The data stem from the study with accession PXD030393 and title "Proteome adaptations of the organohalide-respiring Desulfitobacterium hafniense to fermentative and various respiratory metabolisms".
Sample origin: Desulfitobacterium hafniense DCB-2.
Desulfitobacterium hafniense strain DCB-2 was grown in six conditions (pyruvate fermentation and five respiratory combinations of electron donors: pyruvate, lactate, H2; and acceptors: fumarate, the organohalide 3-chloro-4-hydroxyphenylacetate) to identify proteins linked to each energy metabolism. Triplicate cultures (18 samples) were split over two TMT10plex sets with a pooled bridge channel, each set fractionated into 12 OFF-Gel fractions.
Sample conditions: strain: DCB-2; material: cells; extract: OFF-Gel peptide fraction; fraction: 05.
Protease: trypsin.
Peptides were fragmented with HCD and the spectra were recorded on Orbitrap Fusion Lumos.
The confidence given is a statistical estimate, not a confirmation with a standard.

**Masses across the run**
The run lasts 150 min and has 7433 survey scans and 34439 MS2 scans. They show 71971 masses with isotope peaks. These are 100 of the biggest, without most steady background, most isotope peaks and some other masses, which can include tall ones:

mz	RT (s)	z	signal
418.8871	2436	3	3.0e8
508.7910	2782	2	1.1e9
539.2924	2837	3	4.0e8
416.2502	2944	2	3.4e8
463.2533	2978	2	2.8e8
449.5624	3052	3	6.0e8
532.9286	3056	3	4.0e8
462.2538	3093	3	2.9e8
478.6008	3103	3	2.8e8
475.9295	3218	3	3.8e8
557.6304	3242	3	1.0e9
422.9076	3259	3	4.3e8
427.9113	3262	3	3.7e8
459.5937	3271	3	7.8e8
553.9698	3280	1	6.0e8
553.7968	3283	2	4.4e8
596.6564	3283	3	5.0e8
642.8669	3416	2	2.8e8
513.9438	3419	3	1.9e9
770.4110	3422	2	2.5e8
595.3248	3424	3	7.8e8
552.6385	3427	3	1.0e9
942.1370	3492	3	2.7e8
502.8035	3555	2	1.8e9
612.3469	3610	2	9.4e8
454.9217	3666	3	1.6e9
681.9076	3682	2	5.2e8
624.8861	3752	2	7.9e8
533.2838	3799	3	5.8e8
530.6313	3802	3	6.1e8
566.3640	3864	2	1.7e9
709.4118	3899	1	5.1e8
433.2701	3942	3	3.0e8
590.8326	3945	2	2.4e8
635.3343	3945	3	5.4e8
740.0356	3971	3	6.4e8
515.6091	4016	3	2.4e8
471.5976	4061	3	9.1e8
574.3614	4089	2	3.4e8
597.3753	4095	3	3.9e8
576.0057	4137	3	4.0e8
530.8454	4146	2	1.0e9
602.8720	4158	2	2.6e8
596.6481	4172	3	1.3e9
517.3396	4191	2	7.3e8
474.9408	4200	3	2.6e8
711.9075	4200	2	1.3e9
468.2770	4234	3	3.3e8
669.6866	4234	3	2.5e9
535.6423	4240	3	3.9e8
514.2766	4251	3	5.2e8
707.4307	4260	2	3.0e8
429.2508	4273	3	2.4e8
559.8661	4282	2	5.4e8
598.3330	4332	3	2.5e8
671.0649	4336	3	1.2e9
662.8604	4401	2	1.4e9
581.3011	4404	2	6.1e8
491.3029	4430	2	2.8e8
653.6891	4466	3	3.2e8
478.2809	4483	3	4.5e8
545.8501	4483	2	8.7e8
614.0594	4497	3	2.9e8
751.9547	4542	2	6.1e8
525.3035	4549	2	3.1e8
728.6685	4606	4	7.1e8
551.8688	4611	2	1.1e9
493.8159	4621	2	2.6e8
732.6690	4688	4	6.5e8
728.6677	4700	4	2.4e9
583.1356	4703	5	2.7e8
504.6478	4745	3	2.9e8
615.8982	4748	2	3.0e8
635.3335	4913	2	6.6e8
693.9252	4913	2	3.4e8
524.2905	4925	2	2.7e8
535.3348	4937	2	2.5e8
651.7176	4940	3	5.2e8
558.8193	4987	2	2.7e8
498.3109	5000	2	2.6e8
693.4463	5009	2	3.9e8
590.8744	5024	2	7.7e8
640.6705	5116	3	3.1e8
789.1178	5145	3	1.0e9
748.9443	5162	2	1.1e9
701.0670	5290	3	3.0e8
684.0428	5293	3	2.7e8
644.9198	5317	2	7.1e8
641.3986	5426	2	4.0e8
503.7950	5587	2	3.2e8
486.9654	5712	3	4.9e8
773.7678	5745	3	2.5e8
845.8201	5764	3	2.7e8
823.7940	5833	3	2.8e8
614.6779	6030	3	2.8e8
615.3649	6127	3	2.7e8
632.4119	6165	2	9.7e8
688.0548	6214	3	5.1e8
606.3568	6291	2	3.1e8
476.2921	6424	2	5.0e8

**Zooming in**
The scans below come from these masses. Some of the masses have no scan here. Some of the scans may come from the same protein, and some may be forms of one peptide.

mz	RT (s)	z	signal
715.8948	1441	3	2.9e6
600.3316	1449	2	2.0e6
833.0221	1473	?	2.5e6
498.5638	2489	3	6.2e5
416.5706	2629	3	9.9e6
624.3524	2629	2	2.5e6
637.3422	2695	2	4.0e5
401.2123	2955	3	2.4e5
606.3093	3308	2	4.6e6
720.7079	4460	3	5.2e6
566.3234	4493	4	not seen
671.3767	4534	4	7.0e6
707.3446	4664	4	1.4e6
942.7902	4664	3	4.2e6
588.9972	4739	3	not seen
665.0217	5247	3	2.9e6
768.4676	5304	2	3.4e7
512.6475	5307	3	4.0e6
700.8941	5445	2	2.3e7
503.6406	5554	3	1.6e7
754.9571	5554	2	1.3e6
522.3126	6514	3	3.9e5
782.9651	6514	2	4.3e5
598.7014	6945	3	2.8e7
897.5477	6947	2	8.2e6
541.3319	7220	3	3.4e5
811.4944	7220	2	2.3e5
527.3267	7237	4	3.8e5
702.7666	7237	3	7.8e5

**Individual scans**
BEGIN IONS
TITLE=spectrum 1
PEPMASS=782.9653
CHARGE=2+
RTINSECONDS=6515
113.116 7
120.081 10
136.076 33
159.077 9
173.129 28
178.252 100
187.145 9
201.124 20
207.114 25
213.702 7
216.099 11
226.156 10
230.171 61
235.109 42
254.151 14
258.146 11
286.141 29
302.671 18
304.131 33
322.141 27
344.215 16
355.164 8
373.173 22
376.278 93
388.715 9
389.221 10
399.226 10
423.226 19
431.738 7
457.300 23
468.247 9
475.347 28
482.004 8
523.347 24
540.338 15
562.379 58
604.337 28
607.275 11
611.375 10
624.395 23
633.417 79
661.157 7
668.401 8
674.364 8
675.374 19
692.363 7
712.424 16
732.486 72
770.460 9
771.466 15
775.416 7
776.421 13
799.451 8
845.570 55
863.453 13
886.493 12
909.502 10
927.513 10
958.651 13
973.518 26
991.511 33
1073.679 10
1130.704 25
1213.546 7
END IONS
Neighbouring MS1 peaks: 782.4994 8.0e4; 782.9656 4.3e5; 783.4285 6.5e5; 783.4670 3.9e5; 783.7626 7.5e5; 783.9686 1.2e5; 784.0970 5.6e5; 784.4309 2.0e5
Ions assigned: {"136.076": "imm(Y)", "159.077": "internal AS", "173.129": "internal SI-CO", "201.124": "internal SI", "207.114": "a2", "230.171": "cleaved tag", "235.109": "b2", "258.146": "internal SIG", "286.141": "internal IGD", "304.131": "b3-H2O", "322.141": "b3", "373.173": "internal SIGD", "376.278": "y1", "399.226": "internal IGDI", "475.347": "y2", "562.379": "y3", "607.275": "b6", "633.417": "y4", "732.486": "y5", "845.570": "y6", "958.651": "y7", "1073.679": "y8", "1130.704": "y9"}
Peptide matches:
- YASIGDIIVASVK(tmt) (prob. 99%)

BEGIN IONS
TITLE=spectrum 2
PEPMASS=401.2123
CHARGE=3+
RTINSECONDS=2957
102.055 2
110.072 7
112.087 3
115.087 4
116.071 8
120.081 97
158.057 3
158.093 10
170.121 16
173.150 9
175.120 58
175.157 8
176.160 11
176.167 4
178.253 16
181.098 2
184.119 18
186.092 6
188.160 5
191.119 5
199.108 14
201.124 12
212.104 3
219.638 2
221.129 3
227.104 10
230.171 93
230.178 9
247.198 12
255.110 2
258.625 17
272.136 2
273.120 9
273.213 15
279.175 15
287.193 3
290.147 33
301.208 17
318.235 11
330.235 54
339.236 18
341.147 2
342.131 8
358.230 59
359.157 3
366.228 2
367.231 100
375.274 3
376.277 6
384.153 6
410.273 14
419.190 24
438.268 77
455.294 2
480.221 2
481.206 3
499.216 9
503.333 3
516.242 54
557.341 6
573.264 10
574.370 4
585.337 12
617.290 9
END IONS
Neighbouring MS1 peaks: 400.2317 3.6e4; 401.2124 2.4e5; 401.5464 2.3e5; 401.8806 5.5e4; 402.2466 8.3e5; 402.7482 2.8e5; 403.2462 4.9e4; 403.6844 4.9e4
Ions assigned: {"102.055": "imm(E)", "110.072": "imm(H)", "112.087": "imm(R-NH3)", "120.081": "imm(F)", "158.093": "y1-NH3", "175.120": "y1", "181.098": "internal TP-H2O", "184.119": "b1²⁺", "199.108": "internal TP", "219.638": "b2²⁺", "227.104": "internal PE", "230.171": "cleaved tag", "258.625": "y4²⁺", "272.136": "y2-H2O", "273.120": "y2-NH3", "290.147": "y2", "339.236": "a1", "342.131": "internal PED", "367.231": "b1", "410.273": "a2", "419.190": "y3", "438.268": "b2", "499.216": "y4-NH3", "516.242": "y4", "557.341": "a3", "585.337": "b3", "617.290": "y5"}
Peptide matches:
- (tmt)-HAFTPEDR (prob. 99%)

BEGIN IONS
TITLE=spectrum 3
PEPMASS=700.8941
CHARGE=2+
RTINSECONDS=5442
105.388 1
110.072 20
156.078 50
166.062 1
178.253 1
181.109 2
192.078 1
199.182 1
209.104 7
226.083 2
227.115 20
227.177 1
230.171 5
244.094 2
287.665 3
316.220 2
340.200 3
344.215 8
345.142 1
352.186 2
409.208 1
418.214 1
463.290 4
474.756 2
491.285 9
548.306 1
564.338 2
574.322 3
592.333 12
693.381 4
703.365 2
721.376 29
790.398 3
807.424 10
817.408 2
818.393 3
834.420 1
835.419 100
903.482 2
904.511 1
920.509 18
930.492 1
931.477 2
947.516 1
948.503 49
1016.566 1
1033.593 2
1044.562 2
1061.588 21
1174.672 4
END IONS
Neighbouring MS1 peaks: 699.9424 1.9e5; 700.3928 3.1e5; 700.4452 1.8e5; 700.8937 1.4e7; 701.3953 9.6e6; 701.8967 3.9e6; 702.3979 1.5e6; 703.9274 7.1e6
Ions assigned: {"110.072": "imm(H)", "156.078": "y1", "199.182": "internal II-CO", "209.104": "y2-H2O", "226.083": "internal EN-H2O", "227.115": "y2", "227.177": "internal II", "230.171": "cleaved tag", "244.094": "internal EN", "316.220": "a1", "340.200": "y3", "344.215": "b1", "345.142": "internal TEN", "463.290": "a2", "491.285": "b2", "564.338": "a3", "574.322": "b3-H2O", "592.333": "b3", "693.381": "a4", "703.365": "b4-H2O", "721.376": "b4", "807.424": "a5", "817.408": "b5-H2O", "818.393": "b5-NH3", "835.419": "b5", "920.509": "a6", "930.492": "b6-H2O", "931.477": "b6-NH3", "948.503": "b6", "1033.593": "a7", "1044.562": "b7-NH3", "1061.588": "b7", "1174.672": "b8"}
Peptide matches:
- (tmt)-NFTENIIIAH (prob. 99%)

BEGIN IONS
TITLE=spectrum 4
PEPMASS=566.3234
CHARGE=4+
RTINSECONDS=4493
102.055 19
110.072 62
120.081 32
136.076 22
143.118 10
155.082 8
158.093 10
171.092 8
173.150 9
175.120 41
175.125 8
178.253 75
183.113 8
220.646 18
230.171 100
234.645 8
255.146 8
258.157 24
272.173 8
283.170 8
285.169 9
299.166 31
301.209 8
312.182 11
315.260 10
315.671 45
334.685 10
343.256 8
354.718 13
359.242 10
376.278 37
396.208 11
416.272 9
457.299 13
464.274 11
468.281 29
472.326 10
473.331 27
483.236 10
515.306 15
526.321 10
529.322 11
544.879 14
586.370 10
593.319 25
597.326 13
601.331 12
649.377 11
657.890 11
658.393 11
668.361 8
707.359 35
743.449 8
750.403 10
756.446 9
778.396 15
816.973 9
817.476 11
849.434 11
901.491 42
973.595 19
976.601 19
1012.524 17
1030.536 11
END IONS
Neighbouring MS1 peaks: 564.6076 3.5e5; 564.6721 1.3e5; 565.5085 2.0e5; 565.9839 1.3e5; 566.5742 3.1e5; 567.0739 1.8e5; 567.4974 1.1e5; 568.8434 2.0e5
Ions assigned: {"102.055": "imm(E)", "120.081": "imm(F)", "158.093": "y1-NH3", "175.120": "y1", "230.171": "cleaved tag", "255.146": "y2-NH3", "258.157": "y4²⁺", "272.173": "y2", "315.671": "y5²⁺", "464.274": "b2", "515.306": "y4", "593.319": "b3", "649.377": "y9-NH3²⁺", "657.890": "y9²⁺", "658.393": "y9²⁺ iso1", "707.359": "b4", "750.403": "a5", "778.396": "b5", "816.973": "b11²⁺", "817.476": "b11²⁺ iso1", "849.434": "b6", "1030.536": "b8-NH3"}
Peptide matches:
- (tmt)-FSENAAVVIK(tmt)DDRSPR (prob. 99%)

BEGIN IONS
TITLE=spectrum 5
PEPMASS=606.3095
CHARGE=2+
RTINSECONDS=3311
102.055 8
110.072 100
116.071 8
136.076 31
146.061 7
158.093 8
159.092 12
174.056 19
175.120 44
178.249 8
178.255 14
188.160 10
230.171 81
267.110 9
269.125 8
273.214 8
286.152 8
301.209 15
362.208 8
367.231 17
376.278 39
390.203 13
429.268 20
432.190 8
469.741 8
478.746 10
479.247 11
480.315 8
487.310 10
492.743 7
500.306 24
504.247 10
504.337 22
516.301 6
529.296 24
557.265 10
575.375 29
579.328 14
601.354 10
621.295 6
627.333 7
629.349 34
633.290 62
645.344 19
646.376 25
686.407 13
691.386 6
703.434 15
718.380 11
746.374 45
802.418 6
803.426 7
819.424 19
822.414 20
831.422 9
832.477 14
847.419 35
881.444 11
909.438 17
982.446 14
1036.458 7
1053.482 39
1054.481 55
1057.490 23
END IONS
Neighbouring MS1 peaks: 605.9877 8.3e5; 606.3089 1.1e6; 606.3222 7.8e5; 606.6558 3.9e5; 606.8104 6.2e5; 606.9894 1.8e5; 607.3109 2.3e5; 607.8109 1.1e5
Ions assigned: {"102.055": "imm(E)", "136.076": "imm(Y)", "158.093": "y1-NH3", "175.120": "y1", "230.171": "cleaved tag", "286.152": "y2-NH3", "362.208": "a1", "390.203": "b1", "504.247": "b3", "579.328": "y4", "633.290": "b4", "718.380": "a5", "746.374": "b5", "822.414": "y7", "881.444": "a6", "909.438": "b6"}
Peptide matches:
- (tmt)-C(cam)GGELYQR (prob. 99%)

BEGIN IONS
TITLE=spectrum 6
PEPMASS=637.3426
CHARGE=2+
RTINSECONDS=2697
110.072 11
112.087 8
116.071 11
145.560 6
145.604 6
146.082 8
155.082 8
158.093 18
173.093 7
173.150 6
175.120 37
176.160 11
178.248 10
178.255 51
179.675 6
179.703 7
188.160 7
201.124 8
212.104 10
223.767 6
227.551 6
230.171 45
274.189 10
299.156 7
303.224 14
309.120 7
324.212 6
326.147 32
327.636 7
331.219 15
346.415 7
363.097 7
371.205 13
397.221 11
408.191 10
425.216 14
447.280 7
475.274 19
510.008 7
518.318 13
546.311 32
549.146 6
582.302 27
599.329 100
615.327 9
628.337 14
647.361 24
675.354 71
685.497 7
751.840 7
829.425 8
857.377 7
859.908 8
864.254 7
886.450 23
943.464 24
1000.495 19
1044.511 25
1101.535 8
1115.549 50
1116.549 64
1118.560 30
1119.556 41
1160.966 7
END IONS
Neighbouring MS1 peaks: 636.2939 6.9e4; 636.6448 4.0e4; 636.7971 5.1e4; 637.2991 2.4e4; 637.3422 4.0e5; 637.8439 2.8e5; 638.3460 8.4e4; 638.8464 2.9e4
Ions assigned: {"112.087": "imm(R-NH3)", "155.082": "internal PG", "158.093": "y1-NH3", "175.120": "y1", "212.104": "internal PGG", "230.171": "cleaved tag", "274.189": "y2", "303.224": "a1", "326.147": "internal PGGN", "331.219": "b1", "371.205": "y3-NH3", "425.216": "internal PGGNV", "447.280": "a3", "475.274": "b3", "518.318": "a4", "546.311": "b4", "582.302": "y6-NH3", "599.329": "y6", "628.337": "precursor-H2O²⁺", "647.361": "a5", "675.354": "b5", "829.425": "b7", "886.450": "b8", "943.464": "y10", "1000.495": "b9"}
Peptide matches:
- (tmt)-TGSAEPGGNVR (prob. 99%)

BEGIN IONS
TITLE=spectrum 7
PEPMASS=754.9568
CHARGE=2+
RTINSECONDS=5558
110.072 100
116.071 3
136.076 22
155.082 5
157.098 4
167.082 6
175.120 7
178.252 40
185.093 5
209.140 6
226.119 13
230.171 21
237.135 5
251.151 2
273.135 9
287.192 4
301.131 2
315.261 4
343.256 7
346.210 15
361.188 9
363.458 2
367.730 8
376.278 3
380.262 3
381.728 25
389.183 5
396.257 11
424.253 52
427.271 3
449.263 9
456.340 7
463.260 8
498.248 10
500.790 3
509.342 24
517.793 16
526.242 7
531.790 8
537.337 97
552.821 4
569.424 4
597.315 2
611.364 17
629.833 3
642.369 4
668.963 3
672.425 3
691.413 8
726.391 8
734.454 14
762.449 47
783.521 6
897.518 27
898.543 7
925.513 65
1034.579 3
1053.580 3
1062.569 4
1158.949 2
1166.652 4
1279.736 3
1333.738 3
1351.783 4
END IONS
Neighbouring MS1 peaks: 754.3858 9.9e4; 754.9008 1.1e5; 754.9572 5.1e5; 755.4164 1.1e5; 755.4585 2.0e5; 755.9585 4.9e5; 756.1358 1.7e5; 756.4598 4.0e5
Ions assigned: {"110.072": "imm(H)", "175.120": "y1", "230.171": "cleaved tag", "315.261": "a1", "343.256": "b1", "456.340": "b2", "552.821": "b8-H2O²⁺", "569.424": "b3", "611.364": "y5", "726.391": "y6", "783.521": "b5", "898.543": "b6", "1053.580": "y9", "1166.652": "y10"}
Peptide matches:
- (tmt)-LLLVDDHSVLR (prob. 99%)

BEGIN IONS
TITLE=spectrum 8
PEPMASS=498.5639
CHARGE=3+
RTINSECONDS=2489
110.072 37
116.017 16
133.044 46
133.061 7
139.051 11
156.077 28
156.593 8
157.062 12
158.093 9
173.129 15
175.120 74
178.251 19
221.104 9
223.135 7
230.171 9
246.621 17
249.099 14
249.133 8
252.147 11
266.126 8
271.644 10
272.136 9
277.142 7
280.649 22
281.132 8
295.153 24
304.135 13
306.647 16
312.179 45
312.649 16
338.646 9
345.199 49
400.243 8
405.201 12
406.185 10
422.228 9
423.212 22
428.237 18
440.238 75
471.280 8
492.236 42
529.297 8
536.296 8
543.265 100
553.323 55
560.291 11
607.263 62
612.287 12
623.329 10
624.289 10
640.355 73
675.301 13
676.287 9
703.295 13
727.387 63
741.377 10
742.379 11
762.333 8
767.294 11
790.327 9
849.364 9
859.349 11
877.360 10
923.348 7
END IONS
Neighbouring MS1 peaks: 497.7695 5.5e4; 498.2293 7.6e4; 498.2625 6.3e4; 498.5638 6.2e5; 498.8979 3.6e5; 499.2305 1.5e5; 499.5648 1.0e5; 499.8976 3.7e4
Ions assigned: {"110.072": "imm(H)", "133.044": "imm(C(cam))", "156.593": "y2²⁺", "158.093": "y1-NH3", "175.120": "y1", "230.171": "cleaved tag", "266.126": "internal QH", "295.153": "y2-NH3", "312.179": "y2", "345.199": "b1", "422.228": "y3-H2O", "423.212": "y3-NH3", "428.237": "b2-CH4SO", "440.238": "y3", "492.236": "b2", "536.296": "y4-NH3", "543.265": "b3-CH4SO", "553.323": "y4", "607.263": "b3", "623.329": "y5-NH3", "640.355": "y5", "703.295": "b4-CH4SO", "727.387": "y6", "767.294": "b4", "790.327": "b5-CH4SO", "877.360": "b6-CH4SO", "923.348": "b6-H2O"}
Peptide matches:
- (tmt)-DM(ox)DC(cam)SSLQHR (prob. 99%)

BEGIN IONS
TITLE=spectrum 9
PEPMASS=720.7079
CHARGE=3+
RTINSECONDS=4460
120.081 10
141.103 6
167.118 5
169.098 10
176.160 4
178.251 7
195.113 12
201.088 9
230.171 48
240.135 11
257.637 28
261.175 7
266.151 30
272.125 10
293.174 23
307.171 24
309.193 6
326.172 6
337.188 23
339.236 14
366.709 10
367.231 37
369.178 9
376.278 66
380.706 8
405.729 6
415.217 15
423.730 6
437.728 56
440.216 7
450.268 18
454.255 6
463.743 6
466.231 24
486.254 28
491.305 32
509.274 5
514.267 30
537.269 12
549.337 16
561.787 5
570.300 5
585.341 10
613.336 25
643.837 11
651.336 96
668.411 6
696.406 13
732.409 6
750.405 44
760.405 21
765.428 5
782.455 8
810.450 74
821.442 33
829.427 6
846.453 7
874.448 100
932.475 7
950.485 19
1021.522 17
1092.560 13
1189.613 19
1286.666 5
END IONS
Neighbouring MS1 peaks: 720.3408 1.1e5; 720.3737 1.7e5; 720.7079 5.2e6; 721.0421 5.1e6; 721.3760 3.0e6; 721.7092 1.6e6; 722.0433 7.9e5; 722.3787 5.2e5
Ions assigned: {"120.081": "imm(F)", "141.103": "internal PA-CO", "167.118": "internal PP-CO", "169.098": "internal PA", "195.113": "internal PP", "201.088": "internal AE", "230.171": "cleaved tag", "240.135": "internal PAA", "257.637": "b2²⁺", "266.151": "internal PPA", "272.125": "internal AAE", "307.171": "b3²⁺", "326.172": "y3²⁺", "337.188": "internal PPAA", "339.236": "a1", "367.231": "b1", "369.178": "internal PAAE", "376.278": "y1", "380.706": "b4²⁺", "437.728": "b5²⁺", "440.216": "internal PAAEA", "450.268": "b2-CH4SO", "466.231": "internal PPAAE", "486.254": "b6²⁺", "491.305": "y2", "514.267": "b2", "537.269": "internal PPAAEA", "549.337": "b3-CH4SO", "561.787": "b8-NH3²⁺", "570.300": "b8²⁺", "585.341": "a3", "613.336": "b3", "643.837": "y10²⁺", "651.336": "y3", "696.406": "b4-CH4SO", "732.409": "a4", "750.405": "y4", "760.405": "b4", "810.450": "b5-CH4SO", "821.442": "y5", "846.453": "a5", "874.448": "b5", "932.475": "y6-H2O", "950.485": "y6", "1021.522": "y7", "1092.560": "y8", "1189.613": "y9", "1286.666": "y10"}
Peptide matches:
- (tmt)-HM(ox)VFNPPAAEAVC(cam)DK(tmt) (prob. 99%)

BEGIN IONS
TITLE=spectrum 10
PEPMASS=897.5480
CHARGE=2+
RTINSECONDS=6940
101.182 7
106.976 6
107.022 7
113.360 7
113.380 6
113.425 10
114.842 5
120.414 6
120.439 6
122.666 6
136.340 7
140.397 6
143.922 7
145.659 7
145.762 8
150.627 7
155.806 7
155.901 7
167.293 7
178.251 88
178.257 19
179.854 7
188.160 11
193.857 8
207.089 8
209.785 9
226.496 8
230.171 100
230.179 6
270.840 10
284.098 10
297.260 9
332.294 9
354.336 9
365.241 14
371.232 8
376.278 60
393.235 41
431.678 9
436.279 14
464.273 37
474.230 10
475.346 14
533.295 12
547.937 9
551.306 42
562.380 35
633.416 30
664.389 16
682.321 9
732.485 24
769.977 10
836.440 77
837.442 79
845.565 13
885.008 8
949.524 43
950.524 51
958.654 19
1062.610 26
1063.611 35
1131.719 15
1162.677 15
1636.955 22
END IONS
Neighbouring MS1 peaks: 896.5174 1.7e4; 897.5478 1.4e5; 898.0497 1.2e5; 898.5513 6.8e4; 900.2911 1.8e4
Relative to scan 1, this peptide measures about 229.17 Da heavier. Recurring here: that scan's y1, y2, y3, y4, y5, y6 and y7. Moved by the same mass: scan 1's b2 to 464.273, b3 to 551.306, b6 to 836.440.
Ions assigned: {"230.171": "cleaved tag", "365.241": "a1", "371.232": "internal IVAS", "376.278": "y1", "393.235": "b1", "436.279": "a2", "464.273": "b2", "475.346": "y2", "533.295": "b3-H2O", "551.306": "b3", "562.380": "y3", "633.416": "y4", "664.389": "b4", "732.485": "y5", "836.440": "b6", "837.442": "b6 iso1", "845.565": "y6", "949.524": "b7", "950.524": "b7 iso1", "958.654": "y7", "1062.610": "b8"}
Peptide matches:
- (tmt)-YASIGDIIVASVK(tmt) (prob. 99%)

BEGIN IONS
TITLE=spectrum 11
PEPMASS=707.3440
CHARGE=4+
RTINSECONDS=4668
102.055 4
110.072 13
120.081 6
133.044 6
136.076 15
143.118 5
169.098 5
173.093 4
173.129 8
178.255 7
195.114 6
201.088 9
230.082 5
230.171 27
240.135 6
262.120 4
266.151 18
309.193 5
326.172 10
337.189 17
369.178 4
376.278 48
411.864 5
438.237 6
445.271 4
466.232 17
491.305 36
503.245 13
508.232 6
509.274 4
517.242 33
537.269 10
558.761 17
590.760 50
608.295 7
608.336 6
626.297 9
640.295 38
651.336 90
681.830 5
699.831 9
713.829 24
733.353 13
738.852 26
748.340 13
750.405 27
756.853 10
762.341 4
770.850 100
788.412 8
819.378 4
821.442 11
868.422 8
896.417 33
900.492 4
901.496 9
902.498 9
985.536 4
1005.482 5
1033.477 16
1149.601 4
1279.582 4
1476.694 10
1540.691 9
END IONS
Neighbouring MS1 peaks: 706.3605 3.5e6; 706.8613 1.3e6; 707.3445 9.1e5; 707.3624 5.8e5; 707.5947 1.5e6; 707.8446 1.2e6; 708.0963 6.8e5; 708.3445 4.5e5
Compared with scan 9, the neutral mass is about 666.25 Da heavier. The peaks in common include scan 9's y1, y2, y3, y3²⁺, y4 and y5. Moved by the same mass, divided by the ion's charge: scan 9's b1 to 1033.477 (b7 here), b2²⁺ to 590.760 (b8²⁺ here), b3 to 1279.582 (b9 here), b3²⁺ to 640.295 (b9²⁺ here), b4²⁺ to 713.829 (b10²⁺ here).
Ions assigned: {"102.055": "imm(E)", "110.072": "imm(H)", "120.081": "imm(F)", "133.044": "imm(C(cam))", "136.076": "imm(Y)", "169.098": "internal PA", "173.093": "internal AE-CO", "195.114": "internal PP", "201.088": "internal AE", "230.171": "cleaved tag", "240.135": "internal PAA", "262.120": "internal FN", "266.151": "internal PPA", "326.172": "y3²⁺", "337.189": "internal PPAA", "369.178": "internal PAAE", "376.278": "y1", "466.232": "internal PPAAE", "491.305": "y2", "508.232": "b7-H2O²⁺", "517.242": "b7²⁺", "537.269": "internal PPAAEA", "590.760": "b8²⁺", "640.295": "b9²⁺", "651.336": "y3", "713.829": "b10²⁺", "733.353": "b5", "750.405": "y4", "762.341": "b11-NH3²⁺", "770.850": "b11²⁺", "819.378": "b12²⁺", "821.442": "y5", "868.422": "a6", "896.417": "b6", "1005.482": "a7", "1033.477": "b7", "1279.582": "b9", "1476.694": "b11-CH4SO", "1540.691": "b11"}
Peptide matches:
- (tmt)-QC(cam)GGTYHM(ox)VFNPPAAEAVC(cam)DK(tmt) (prob. 99%)

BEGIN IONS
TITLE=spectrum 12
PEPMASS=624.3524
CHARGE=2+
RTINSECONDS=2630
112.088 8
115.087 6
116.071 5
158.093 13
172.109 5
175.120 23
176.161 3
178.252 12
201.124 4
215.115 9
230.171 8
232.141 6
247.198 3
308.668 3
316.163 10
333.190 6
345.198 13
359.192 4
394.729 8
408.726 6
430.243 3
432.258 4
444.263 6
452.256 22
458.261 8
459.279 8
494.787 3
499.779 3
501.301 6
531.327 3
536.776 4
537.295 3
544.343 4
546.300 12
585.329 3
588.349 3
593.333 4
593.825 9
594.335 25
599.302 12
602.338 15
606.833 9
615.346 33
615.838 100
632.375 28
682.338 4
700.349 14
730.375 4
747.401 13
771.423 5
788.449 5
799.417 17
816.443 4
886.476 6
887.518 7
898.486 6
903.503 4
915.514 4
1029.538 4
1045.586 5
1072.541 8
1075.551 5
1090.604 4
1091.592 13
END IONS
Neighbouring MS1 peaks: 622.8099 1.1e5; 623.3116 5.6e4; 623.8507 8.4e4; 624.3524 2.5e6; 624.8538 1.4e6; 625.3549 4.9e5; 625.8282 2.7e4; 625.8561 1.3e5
Ions assigned: {"112.088": "imm(R-NH3)", "158.093": "y1-NH3", "175.120": "y1", "201.124": "internal TV", "215.115": "y2-NH3", "230.171": "cleaved tag", "232.141": "y2", "316.163": "y3-NH3", "333.190": "y3", "345.198": "b1", "359.192": "b4²⁺", "408.726": "b5²⁺", "432.258": "y4", "452.256": "y8²⁺", "458.261": "b6²⁺", "499.779": "b7-H2O²⁺", "501.301": "b2", "531.327": "y5", "537.295": "b8²⁺", "599.302": "b3-NH3", "615.346": "precursor-H2O²⁺", "615.838": "precursor-NH3²⁺", "632.375": "y6", "700.349": "b4-NH3", "730.375": "y7-NH3", "747.401": "y7", "788.449": "a5", "799.417": "b5-NH3", "816.443": "b5", "886.476": "y8-NH3", "887.518": "a6", "898.486": "b6-NH3", "903.503": "y8", "915.514": "b6"}
Peptide matches:
- (tmt)-DRDTVVTGR (prob. 99%)

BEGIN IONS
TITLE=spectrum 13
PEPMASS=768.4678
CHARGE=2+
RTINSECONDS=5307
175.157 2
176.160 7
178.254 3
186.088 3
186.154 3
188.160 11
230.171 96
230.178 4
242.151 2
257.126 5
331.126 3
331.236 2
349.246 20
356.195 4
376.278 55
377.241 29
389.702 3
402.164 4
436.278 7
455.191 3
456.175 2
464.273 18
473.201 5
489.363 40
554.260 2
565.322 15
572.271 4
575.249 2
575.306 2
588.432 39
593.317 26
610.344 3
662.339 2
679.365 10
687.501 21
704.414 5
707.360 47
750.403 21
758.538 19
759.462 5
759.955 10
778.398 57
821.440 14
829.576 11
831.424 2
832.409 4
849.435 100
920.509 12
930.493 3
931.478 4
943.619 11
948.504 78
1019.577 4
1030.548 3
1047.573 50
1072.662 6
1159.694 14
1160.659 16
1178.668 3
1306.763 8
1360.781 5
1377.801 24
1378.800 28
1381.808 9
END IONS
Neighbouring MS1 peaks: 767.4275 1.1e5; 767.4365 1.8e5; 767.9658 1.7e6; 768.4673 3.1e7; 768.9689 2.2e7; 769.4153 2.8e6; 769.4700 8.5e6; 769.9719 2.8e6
Against scan 4, the neutral mass is about 726.34 Da lighter. Recurring here: that scan's b2, b3, b4, b5 and b6.
Ions assigned: {"186.088": "internal NA", "230.171": "cleaved tag", "242.151": "internal AAV", "257.126": "internal NAA", "331.126": "internal SEN", "349.246": "a1", "356.195": "internal NAAV", "376.278": "y1", "377.241": "b1", "402.164": "internal SENA", "436.278": "a2", "464.273": "b2", "489.363": "y2", "565.322": "a3", "575.306": "b3-H2O", "588.432": "y3", "593.317": "b3", "679.365": "a4", "687.501": "y4", "707.360": "b4", "750.403": "a5", "758.538": "y5", "759.462": "precursor-H2O²⁺", "759.955": "precursor-NH3²⁺", "778.398": "b5", "821.440": "a6", "829.576": "y6", "831.424": "b6-H2O", "832.409": "b6-NH3", "849.435": "b6", "920.509": "a7", "930.493": "b7-H2O", "931.478": "b7-NH3", "943.619": "y7", "948.504": "b7", "1019.577": "a8", "1030.548": "b8-NH3", "1047.573": "b8", "1072.662": "y8", "1159.694": "y9", "1160.659": "b9"}
Peptide matches:
- (tmt)-FSENAAVVIK(tmt) (prob. 99%)

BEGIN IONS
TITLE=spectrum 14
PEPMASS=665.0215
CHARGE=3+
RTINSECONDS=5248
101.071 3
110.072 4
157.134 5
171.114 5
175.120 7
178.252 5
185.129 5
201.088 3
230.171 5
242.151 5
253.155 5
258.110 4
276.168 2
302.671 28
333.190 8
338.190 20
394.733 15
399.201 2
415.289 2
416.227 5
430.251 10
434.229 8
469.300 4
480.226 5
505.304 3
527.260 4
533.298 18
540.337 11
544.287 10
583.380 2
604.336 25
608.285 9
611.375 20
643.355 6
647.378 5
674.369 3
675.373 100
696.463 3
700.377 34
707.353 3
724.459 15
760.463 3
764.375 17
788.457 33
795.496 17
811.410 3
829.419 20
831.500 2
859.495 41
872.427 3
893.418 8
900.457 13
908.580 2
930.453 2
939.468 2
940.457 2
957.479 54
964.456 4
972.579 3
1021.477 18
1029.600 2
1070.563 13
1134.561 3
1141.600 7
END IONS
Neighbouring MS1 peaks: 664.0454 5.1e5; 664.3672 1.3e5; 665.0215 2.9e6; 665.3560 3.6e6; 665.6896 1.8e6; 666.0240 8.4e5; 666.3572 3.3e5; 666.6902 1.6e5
Ions assigned: {"101.071": "imm(Q)", "157.134": "internal AL-CO", "171.114": "internal VA", "175.120": "y1", "185.129": "internal AL", "201.088": "internal AE", "230.171": "cleaved tag", "242.151": "internal VAA", "258.110": "internal GAE", "276.168": "y2", "333.190": "y3", "416.227": "y4-CH4SO", "434.229": "b2", "469.300": "b3-CH4SO", "480.226": "y4", "505.304": "a3", "533.298": "b3", "540.337": "b4-CH4SO", "544.287": "y5-CH4SO", "604.336": "b4", "608.285": "y5", "611.375": "b5-CH4SO", "643.355": "y6-CH4SO", "647.378": "a5", "675.373": "b5", "700.377": "y7-CH4SO", "707.353": "y6", "724.459": "b6-CH4SO", "760.463": "a6", "764.375": "y7", "788.457": "b6", "795.496": "b7-CH4SO", "829.419": "y8-CH4SO", "831.500": "a7", "859.495": "b7", "893.418": "y8", "900.457": "y9-CH4SO", "908.580": "b8-CH4SO", "957.479": "y10-CH4SO", "964.456": "y9", "972.579": "b8", "1021.477": "y10", "1029.600": "b9", "1070.563": "y11-CH4SO", "1134.561": "y11", "1141.600": "y12-CH4SO"}
Peptide matches:
- (tmt)-GM(ox)VAALALGAEGVQM(ox)GTR (prob. 99%)

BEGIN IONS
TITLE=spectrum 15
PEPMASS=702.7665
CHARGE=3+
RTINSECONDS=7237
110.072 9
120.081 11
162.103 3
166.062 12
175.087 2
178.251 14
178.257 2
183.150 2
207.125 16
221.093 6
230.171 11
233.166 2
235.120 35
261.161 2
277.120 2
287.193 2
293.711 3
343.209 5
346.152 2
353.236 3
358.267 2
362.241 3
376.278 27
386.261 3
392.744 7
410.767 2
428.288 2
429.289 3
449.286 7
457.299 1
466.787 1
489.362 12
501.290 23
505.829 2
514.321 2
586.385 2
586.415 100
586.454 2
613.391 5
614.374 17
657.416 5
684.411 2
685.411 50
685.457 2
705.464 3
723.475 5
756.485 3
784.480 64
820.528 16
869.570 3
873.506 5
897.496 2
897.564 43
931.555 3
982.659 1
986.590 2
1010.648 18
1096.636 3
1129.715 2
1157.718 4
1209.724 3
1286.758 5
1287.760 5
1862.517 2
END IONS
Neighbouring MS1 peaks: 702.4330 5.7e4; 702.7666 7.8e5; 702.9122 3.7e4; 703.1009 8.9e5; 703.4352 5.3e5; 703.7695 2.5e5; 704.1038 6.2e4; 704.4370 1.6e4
Ions assigned: {"110.072": "imm(H)", "120.081": "imm(F)", "207.125": "internal PH-CO", "230.171": "cleaved tag", "233.166": "internal LF-CO", "235.120": "internal PH", "261.161": "internal LF", "277.120": "internal FE", "287.193": "b1", "293.711": "y3²⁺", "358.267": "a2", "362.241": "y4²⁺", "376.278": "y1", "386.261": "b2", "410.767": "y5²⁺", "489.362": "y2", "501.290": "b3", "586.415": "y3", "614.374": "b4", "657.416": "a5", "685.411": "b5", "705.464": "y4-H2O", "723.475": "y4", "756.485": "a6", "784.480": "b6", "820.528": "y5", "869.570": "a7", "897.564": "b7", "931.555": "y6-H2O", "982.659": "a8", "1010.648": "b8", "1096.636": "y7", "1129.715": "a9", "1157.718": "b9", "1209.724": "y8", "1286.758": "b10", "1287.760": "b10 iso1"}
Peptide matches:
- (tmt)-GVDLAVLLFEPHPLK(tmt) (prob. 99%)

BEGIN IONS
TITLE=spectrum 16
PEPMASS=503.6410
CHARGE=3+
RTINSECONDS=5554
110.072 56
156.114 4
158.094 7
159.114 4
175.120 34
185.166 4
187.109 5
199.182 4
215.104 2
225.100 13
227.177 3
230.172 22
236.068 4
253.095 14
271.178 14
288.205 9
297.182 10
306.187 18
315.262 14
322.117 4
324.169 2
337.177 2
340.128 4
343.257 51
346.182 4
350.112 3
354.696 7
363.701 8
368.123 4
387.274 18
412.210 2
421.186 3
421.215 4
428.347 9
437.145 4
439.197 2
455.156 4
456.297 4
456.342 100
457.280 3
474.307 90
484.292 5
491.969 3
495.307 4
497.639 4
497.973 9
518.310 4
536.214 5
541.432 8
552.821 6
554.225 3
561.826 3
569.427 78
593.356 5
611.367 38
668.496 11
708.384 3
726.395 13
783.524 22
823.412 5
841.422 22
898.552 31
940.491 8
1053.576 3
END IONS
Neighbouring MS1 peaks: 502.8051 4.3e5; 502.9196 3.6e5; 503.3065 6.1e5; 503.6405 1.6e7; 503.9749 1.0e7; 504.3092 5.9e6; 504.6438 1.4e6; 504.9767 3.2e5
Same neutral mass as scan 7, at another charge and at about the same time. Recurring here: that scan's b2, b3, b5, b6, y1, y5, y6 and y9.
Ions assigned: {"110.072": "imm(H)", "158.094": "y1-NH3", "159.114": "internal SV-CO", "175.120": "y1", "187.109": "internal SV", "199.182": "internal LL-CO", "215.104": "internal VD", "225.100": "internal HS", "227.177": "internal LL", "230.172": "cleaved tag", "253.095": "internal DH", "271.178": "y2-NH3", "288.205": "y2", "297.182": "y5-H2O²⁺", "306.187": "y5²⁺", "315.262": "a1", "322.117": "internal DHS-H2O", "324.169": "internal HSV", "340.128": "internal DHS", "343.257": "b1", "354.696": "y6-H2O²⁺", "363.701": "y6²⁺", "368.123": "internal DDH", "387.274": "y3", "412.210": "y7-H2O²⁺", "421.215": "y7²⁺", "428.347": "a2", "439.197": "internal DHSV", "455.156": "internal DDHS", "456.297": "y4-H2O", "456.342": "b2", "457.280": "y4-NH3", "474.307": "y4", "497.639": "precursor-H2O³⁺", "518.310": "b7²⁺", "541.432": "a3", "552.821": "b8-H2O²⁺", "561.826": "b8²⁺", "569.427": "b3", "593.356": "y5-H2O", "611.367": "y5", "668.496": "b4", "708.384": "y6-H2O", "726.395": "y6", "783.524": "b5", "823.412": "y7-H2O", "841.422": "y7", "898.552": "b6", "940.491": "y8", "1053.576": "y9"}
Peptide matches:
- (tmt)-LLLVDDHSVLR (prob. 99%)

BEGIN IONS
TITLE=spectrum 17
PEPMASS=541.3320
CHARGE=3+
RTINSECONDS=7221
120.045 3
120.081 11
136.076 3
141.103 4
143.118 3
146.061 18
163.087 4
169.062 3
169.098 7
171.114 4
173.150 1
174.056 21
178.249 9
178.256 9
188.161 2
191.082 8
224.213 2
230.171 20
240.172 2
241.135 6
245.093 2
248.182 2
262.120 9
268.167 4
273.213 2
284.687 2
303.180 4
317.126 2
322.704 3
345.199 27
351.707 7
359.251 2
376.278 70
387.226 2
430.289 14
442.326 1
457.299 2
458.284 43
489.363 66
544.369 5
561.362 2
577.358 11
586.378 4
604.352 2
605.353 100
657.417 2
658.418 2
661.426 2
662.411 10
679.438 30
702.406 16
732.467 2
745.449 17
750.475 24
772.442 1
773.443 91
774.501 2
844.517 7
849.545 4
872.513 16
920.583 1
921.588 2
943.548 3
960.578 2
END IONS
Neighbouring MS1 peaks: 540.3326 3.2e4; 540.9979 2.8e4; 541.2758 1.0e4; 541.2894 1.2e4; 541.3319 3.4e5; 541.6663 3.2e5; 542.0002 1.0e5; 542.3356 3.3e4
Ions assigned: {"120.081": "imm(F)", "141.103": "internal PA-CO", "143.118": "internal AV-CO", "169.098": "internal PA", "171.114": "internal AV", "230.171": "cleaved tag", "262.120": "internal AW(kyn)", "268.167": "internal PAV", "345.199": "b1", "359.251": "y1-NH3", "376.278": "y1", "430.289": "a2", "458.284": "b2", "489.363": "y2", "577.358": "a3", "605.353": "b3", "661.426": "y3-H2O", "662.411": "y3-NH3", "679.438": "y3", "702.406": "b4", "732.467": "y4-H2O", "745.449": "a5", "750.475": "y4", "773.443": "b5", "844.517": "a6", "849.545": "y5", "872.513": "b6", "920.583": "y6", "943.548": "b7"}
Peptide matches:
- (tmt)-DIFPAVAW(kyn)LK(tmt) (prob. 90%)

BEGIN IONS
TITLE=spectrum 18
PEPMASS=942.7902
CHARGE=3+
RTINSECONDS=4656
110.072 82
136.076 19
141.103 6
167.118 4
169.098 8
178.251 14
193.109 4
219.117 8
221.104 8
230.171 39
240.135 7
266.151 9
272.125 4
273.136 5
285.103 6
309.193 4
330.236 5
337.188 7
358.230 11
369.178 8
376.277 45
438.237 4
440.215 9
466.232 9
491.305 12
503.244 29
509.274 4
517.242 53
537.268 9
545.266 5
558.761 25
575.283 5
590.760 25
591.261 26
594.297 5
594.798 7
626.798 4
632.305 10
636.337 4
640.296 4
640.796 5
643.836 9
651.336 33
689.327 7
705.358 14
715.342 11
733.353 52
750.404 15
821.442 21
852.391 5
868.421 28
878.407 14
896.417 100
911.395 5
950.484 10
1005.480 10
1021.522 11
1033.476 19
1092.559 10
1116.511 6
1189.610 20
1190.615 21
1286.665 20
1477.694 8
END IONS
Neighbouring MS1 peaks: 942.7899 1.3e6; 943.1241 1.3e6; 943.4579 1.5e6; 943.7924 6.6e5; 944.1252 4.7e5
Same neutral mass as scan 11, at another charge and at about the same time. The peaks in common include that scan's b7²⁺, b8²⁺, b9²⁺, y1, y2, y3, y4 and y5.
Ions assigned: {"110.072": "imm(H)", "136.076": "imm(Y)", "141.103": "internal PA-CO", "169.098": "internal PA", "230.171": "cleaved tag", "240.135": "internal PAA", "266.151": "internal PPA", "272.125": "internal AAE", "285.103": "internal HM(ox)", "330.236": "a1", "337.188": "internal PPAA", "358.230": "b1", "369.178": "internal PAAE", "376.277": "y1", "440.215": "internal PAAEA", "466.232": "internal PPAAE", "491.305": "y2", "517.242": "b7²⁺", "537.268": "internal PPAAEA", "575.283": "b3", "590.760": "b8²⁺", "591.261": "b8²⁺ iso1", "632.305": "b4", "640.296": "b9²⁺", "640.796": "b9²⁺ iso1", "643.836": "y10²⁺", "651.336": "y3", "705.358": "a5", "715.342": "b5-H2O", "733.353": "b5", "750.404": "y4", "821.442": "y5", "868.421": "a6", "878.407": "b6-H2O", "896.417": "b6", "950.484": "y6", "1005.480": "a7", "1021.522": "y7", "1033.476": "b7", "1092.559": "y8", "1116.511": "b8-CH4SO", "1189.610": "y9", "1190.615": "y9 iso1", "1286.665": "y10"}
Peptide matches:
- (tmt)-QC(cam)GGTYHM(ox)VFNPPAAEAVC(cam)DK(tmt) (prob. 99%)

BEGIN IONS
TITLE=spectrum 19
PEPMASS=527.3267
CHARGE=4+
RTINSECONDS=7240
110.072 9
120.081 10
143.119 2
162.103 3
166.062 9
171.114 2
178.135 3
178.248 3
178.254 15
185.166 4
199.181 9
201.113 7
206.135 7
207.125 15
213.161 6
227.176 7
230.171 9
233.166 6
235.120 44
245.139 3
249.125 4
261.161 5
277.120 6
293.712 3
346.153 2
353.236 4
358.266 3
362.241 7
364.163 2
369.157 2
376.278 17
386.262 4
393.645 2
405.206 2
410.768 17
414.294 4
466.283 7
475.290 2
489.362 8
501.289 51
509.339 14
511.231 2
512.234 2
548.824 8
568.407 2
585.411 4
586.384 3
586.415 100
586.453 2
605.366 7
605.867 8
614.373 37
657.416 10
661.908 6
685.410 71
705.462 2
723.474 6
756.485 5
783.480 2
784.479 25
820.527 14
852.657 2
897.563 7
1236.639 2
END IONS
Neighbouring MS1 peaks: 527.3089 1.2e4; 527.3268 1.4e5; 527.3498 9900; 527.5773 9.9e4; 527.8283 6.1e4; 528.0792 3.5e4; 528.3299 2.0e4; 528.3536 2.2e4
Same neutral mass as scan 15, in a different charge state and at about the same time. Shared peaks include that scan's y1, y2, y3, y3²⁺, y4, y4²⁺, y5 and y5²⁺.
Ions assigned: {"110.072": "imm(H)", "120.081": "imm(F)", "143.119": "internal AV-CO", "171.114": "internal AV", "185.166": "internal VL-CO", "199.181": "internal LL-CO", "207.125": "internal PH-CO", "213.161": "internal VL", "227.176": "internal LL", "230.171": "cleaved tag", "233.166": "internal LF-CO", "235.120": "internal PH", "249.125": "internal FE-CO", "261.161": "internal LF", "277.120": "internal FE", "293.712": "y3²⁺", "346.153": "internal EPH-H2O", "358.266": "a2", "362.241": "y4²⁺", "364.163": "internal EPH", "376.278": "y1", "386.262": "b2", "410.768": "y5²⁺", "466.283": "y6-H2O²⁺", "475.290": "y6²⁺", "489.362": "y2", "501.289": "b3", "511.231": "internal FEPH", "548.824": "y7²⁺", "568.407": "y3-H2O", "586.415": "y3", "605.366": "y8²⁺", "605.867": "y8²⁺ iso1", "614.373": "b4", "657.416": "a5", "661.908": "y9²⁺", "685.410": "b5", "705.462": "y4-H2O", "723.474": "y4", "756.485": "a6", "784.479": "b6", "820.527": "y5", "897.563": "b7"}
Peptide matches:
- (tmt)-GVDLAVLLFEPHPLK(tmt) (prob. 99%)

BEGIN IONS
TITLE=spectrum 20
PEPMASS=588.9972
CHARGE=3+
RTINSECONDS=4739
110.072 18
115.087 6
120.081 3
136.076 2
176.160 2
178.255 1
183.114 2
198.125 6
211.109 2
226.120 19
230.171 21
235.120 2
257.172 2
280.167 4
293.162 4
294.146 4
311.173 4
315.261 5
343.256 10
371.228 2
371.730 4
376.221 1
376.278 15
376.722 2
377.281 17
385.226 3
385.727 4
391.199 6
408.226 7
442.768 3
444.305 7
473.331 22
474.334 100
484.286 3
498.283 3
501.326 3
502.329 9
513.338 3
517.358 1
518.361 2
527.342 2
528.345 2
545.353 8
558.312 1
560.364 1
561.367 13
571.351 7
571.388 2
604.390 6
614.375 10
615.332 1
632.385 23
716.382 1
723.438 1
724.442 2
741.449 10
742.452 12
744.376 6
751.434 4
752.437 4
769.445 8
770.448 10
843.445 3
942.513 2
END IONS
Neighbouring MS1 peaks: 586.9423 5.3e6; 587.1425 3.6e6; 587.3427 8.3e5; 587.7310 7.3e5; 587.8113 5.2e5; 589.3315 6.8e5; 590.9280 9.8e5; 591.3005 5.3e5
Ions assigned: {"110.072": "imm(H)", "120.081": "imm(F)", "136.076": "imm(Y)", "230.171": "cleaved tag", "257.172": "y2²⁺", "376.278": "y1", "513.338": "y2", "558.312": "b3", "615.332": "b4", "716.382": "a5", "744.376": "b5", "843.445": "b6", "942.513": "b7"}
Peptide matches:
- (tmt)-VNDGEVVFYHK(tmt) (prob. 90%)

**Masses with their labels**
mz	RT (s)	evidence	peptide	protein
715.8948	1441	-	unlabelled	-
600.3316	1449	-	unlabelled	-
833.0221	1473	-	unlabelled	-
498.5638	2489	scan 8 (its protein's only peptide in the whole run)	(tmt)-DM(ox)DC(cam)SSLQHR	ABC transporter related (B8G1N5) (rests on one peptide)
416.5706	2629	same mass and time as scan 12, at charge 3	(tmt)-DRDTVVTGR	Probable nitronate monooxygenase (B8FRS5)
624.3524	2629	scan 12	(tmt)-DRDTVVTGR	Probable nitronate monooxygenase (B8FRS5)
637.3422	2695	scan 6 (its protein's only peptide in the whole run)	(tmt)-TGSAEPGGNVR	Peptidoglycan glycosyltransferase (B8FS73) (rests on one peptide)
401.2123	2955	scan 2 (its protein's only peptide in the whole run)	(tmt)-HAFTPEDR	Amidase, hydantoinase/carbamoylase family (B8G122) (rests on one peptide)
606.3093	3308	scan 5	(tmt)-C(cam)GGELYQR	adk
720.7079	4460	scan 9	(tmt)-HM(ox)VFNPPAAEAVC(cam)DK(tmt)	adk
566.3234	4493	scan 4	(tmt)-FSENAAVVIK(tmt)DDRSPR	rplN
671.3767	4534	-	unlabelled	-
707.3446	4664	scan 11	(tmt)-QC(cam)GGTYHM(ox)VFNPPAAEAVC(cam)DK(tmt)	adk
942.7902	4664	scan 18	(tmt)-QC(cam)GGTYHM(ox)VFNPPAAEAVC(cam)DK(tmt)	adk
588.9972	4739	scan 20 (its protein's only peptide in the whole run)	(tmt)-VNDGEVVFYHK(tmt)	Uncharacterized protein (B8FR25) (rests on one peptide)
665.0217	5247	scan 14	(tmt)-GM(ox)VAALALGAEGVQM(ox)GTR	Probable nitronate monooxygenase (B8FRS5)
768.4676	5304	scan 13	(tmt)-FSENAAVVIK(tmt)	rplN
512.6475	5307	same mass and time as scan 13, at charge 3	(tmt)-FSENAAVVIK(tmt)	rplN
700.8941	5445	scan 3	(tmt)-NFTENIIIAH	Substrate-binding region of ABC-type glycine betaine transport system (B8FXA7)
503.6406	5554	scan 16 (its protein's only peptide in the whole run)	(tmt)-LLLVDDHSVLR	Stage 0 sporulation protein A homolog (B8G172) (rests on one peptide)
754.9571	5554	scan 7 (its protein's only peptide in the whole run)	(tmt)-LLLVDDHSVLR	Stage 0 sporulation protein A homolog (B8G172) (rests on one peptide)
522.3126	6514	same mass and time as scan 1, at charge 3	YASIGDIIVASVK(tmt)	rplN
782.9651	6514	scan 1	YASIGDIIVASVK(tmt)	rplN
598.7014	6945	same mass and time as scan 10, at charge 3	(tmt)-YASIGDIIVASVK(tmt)	rplN
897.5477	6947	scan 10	(tmt)-YASIGDIIVASVK(tmt)	rplN
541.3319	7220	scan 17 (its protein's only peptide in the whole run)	(tmt)-DIFPAVAW(kyn)LK(tmt)	Glyoxalase/bleomycin resistance protein/dioxygenase (B8G272) (rests on one peptide)
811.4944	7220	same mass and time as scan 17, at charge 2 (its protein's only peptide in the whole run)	(tmt)-DIFPAVAW(kyn)LK(tmt)	Glyoxalase/bleomycin resistance protein/dioxygenase (B8G272) (rests on one peptide)
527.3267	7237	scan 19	(tmt)-GVDLAVLLFEPHPLK(tmt)	Riboflavin biosynthesis protein (B8FR02)
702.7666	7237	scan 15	(tmt)-GVDLAVLLFEPHPLK(tmt)	Riboflavin biosynthesis protein (B8FR02)

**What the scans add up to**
- Scans 1, 4, 10 and 13: 3 peptides of Large ribosomal subunit protein uL14 (rplN, B8G1X6). These scans cover residues 32-44 and 79-94 of its 122 residues.
- Scans 5, 9, 11 and 18: 3 peptides of Adenylate kinase (adk, B8G1Y7). These scans cover residues 132-160 of its 217 residues.
- Scans 12 and 14: 2 peptides of Probable nitronate monooxygenase (Dhaf_3819, B8FRS5). These scans cover residues 177-194 and 216-224 of its 315 residues.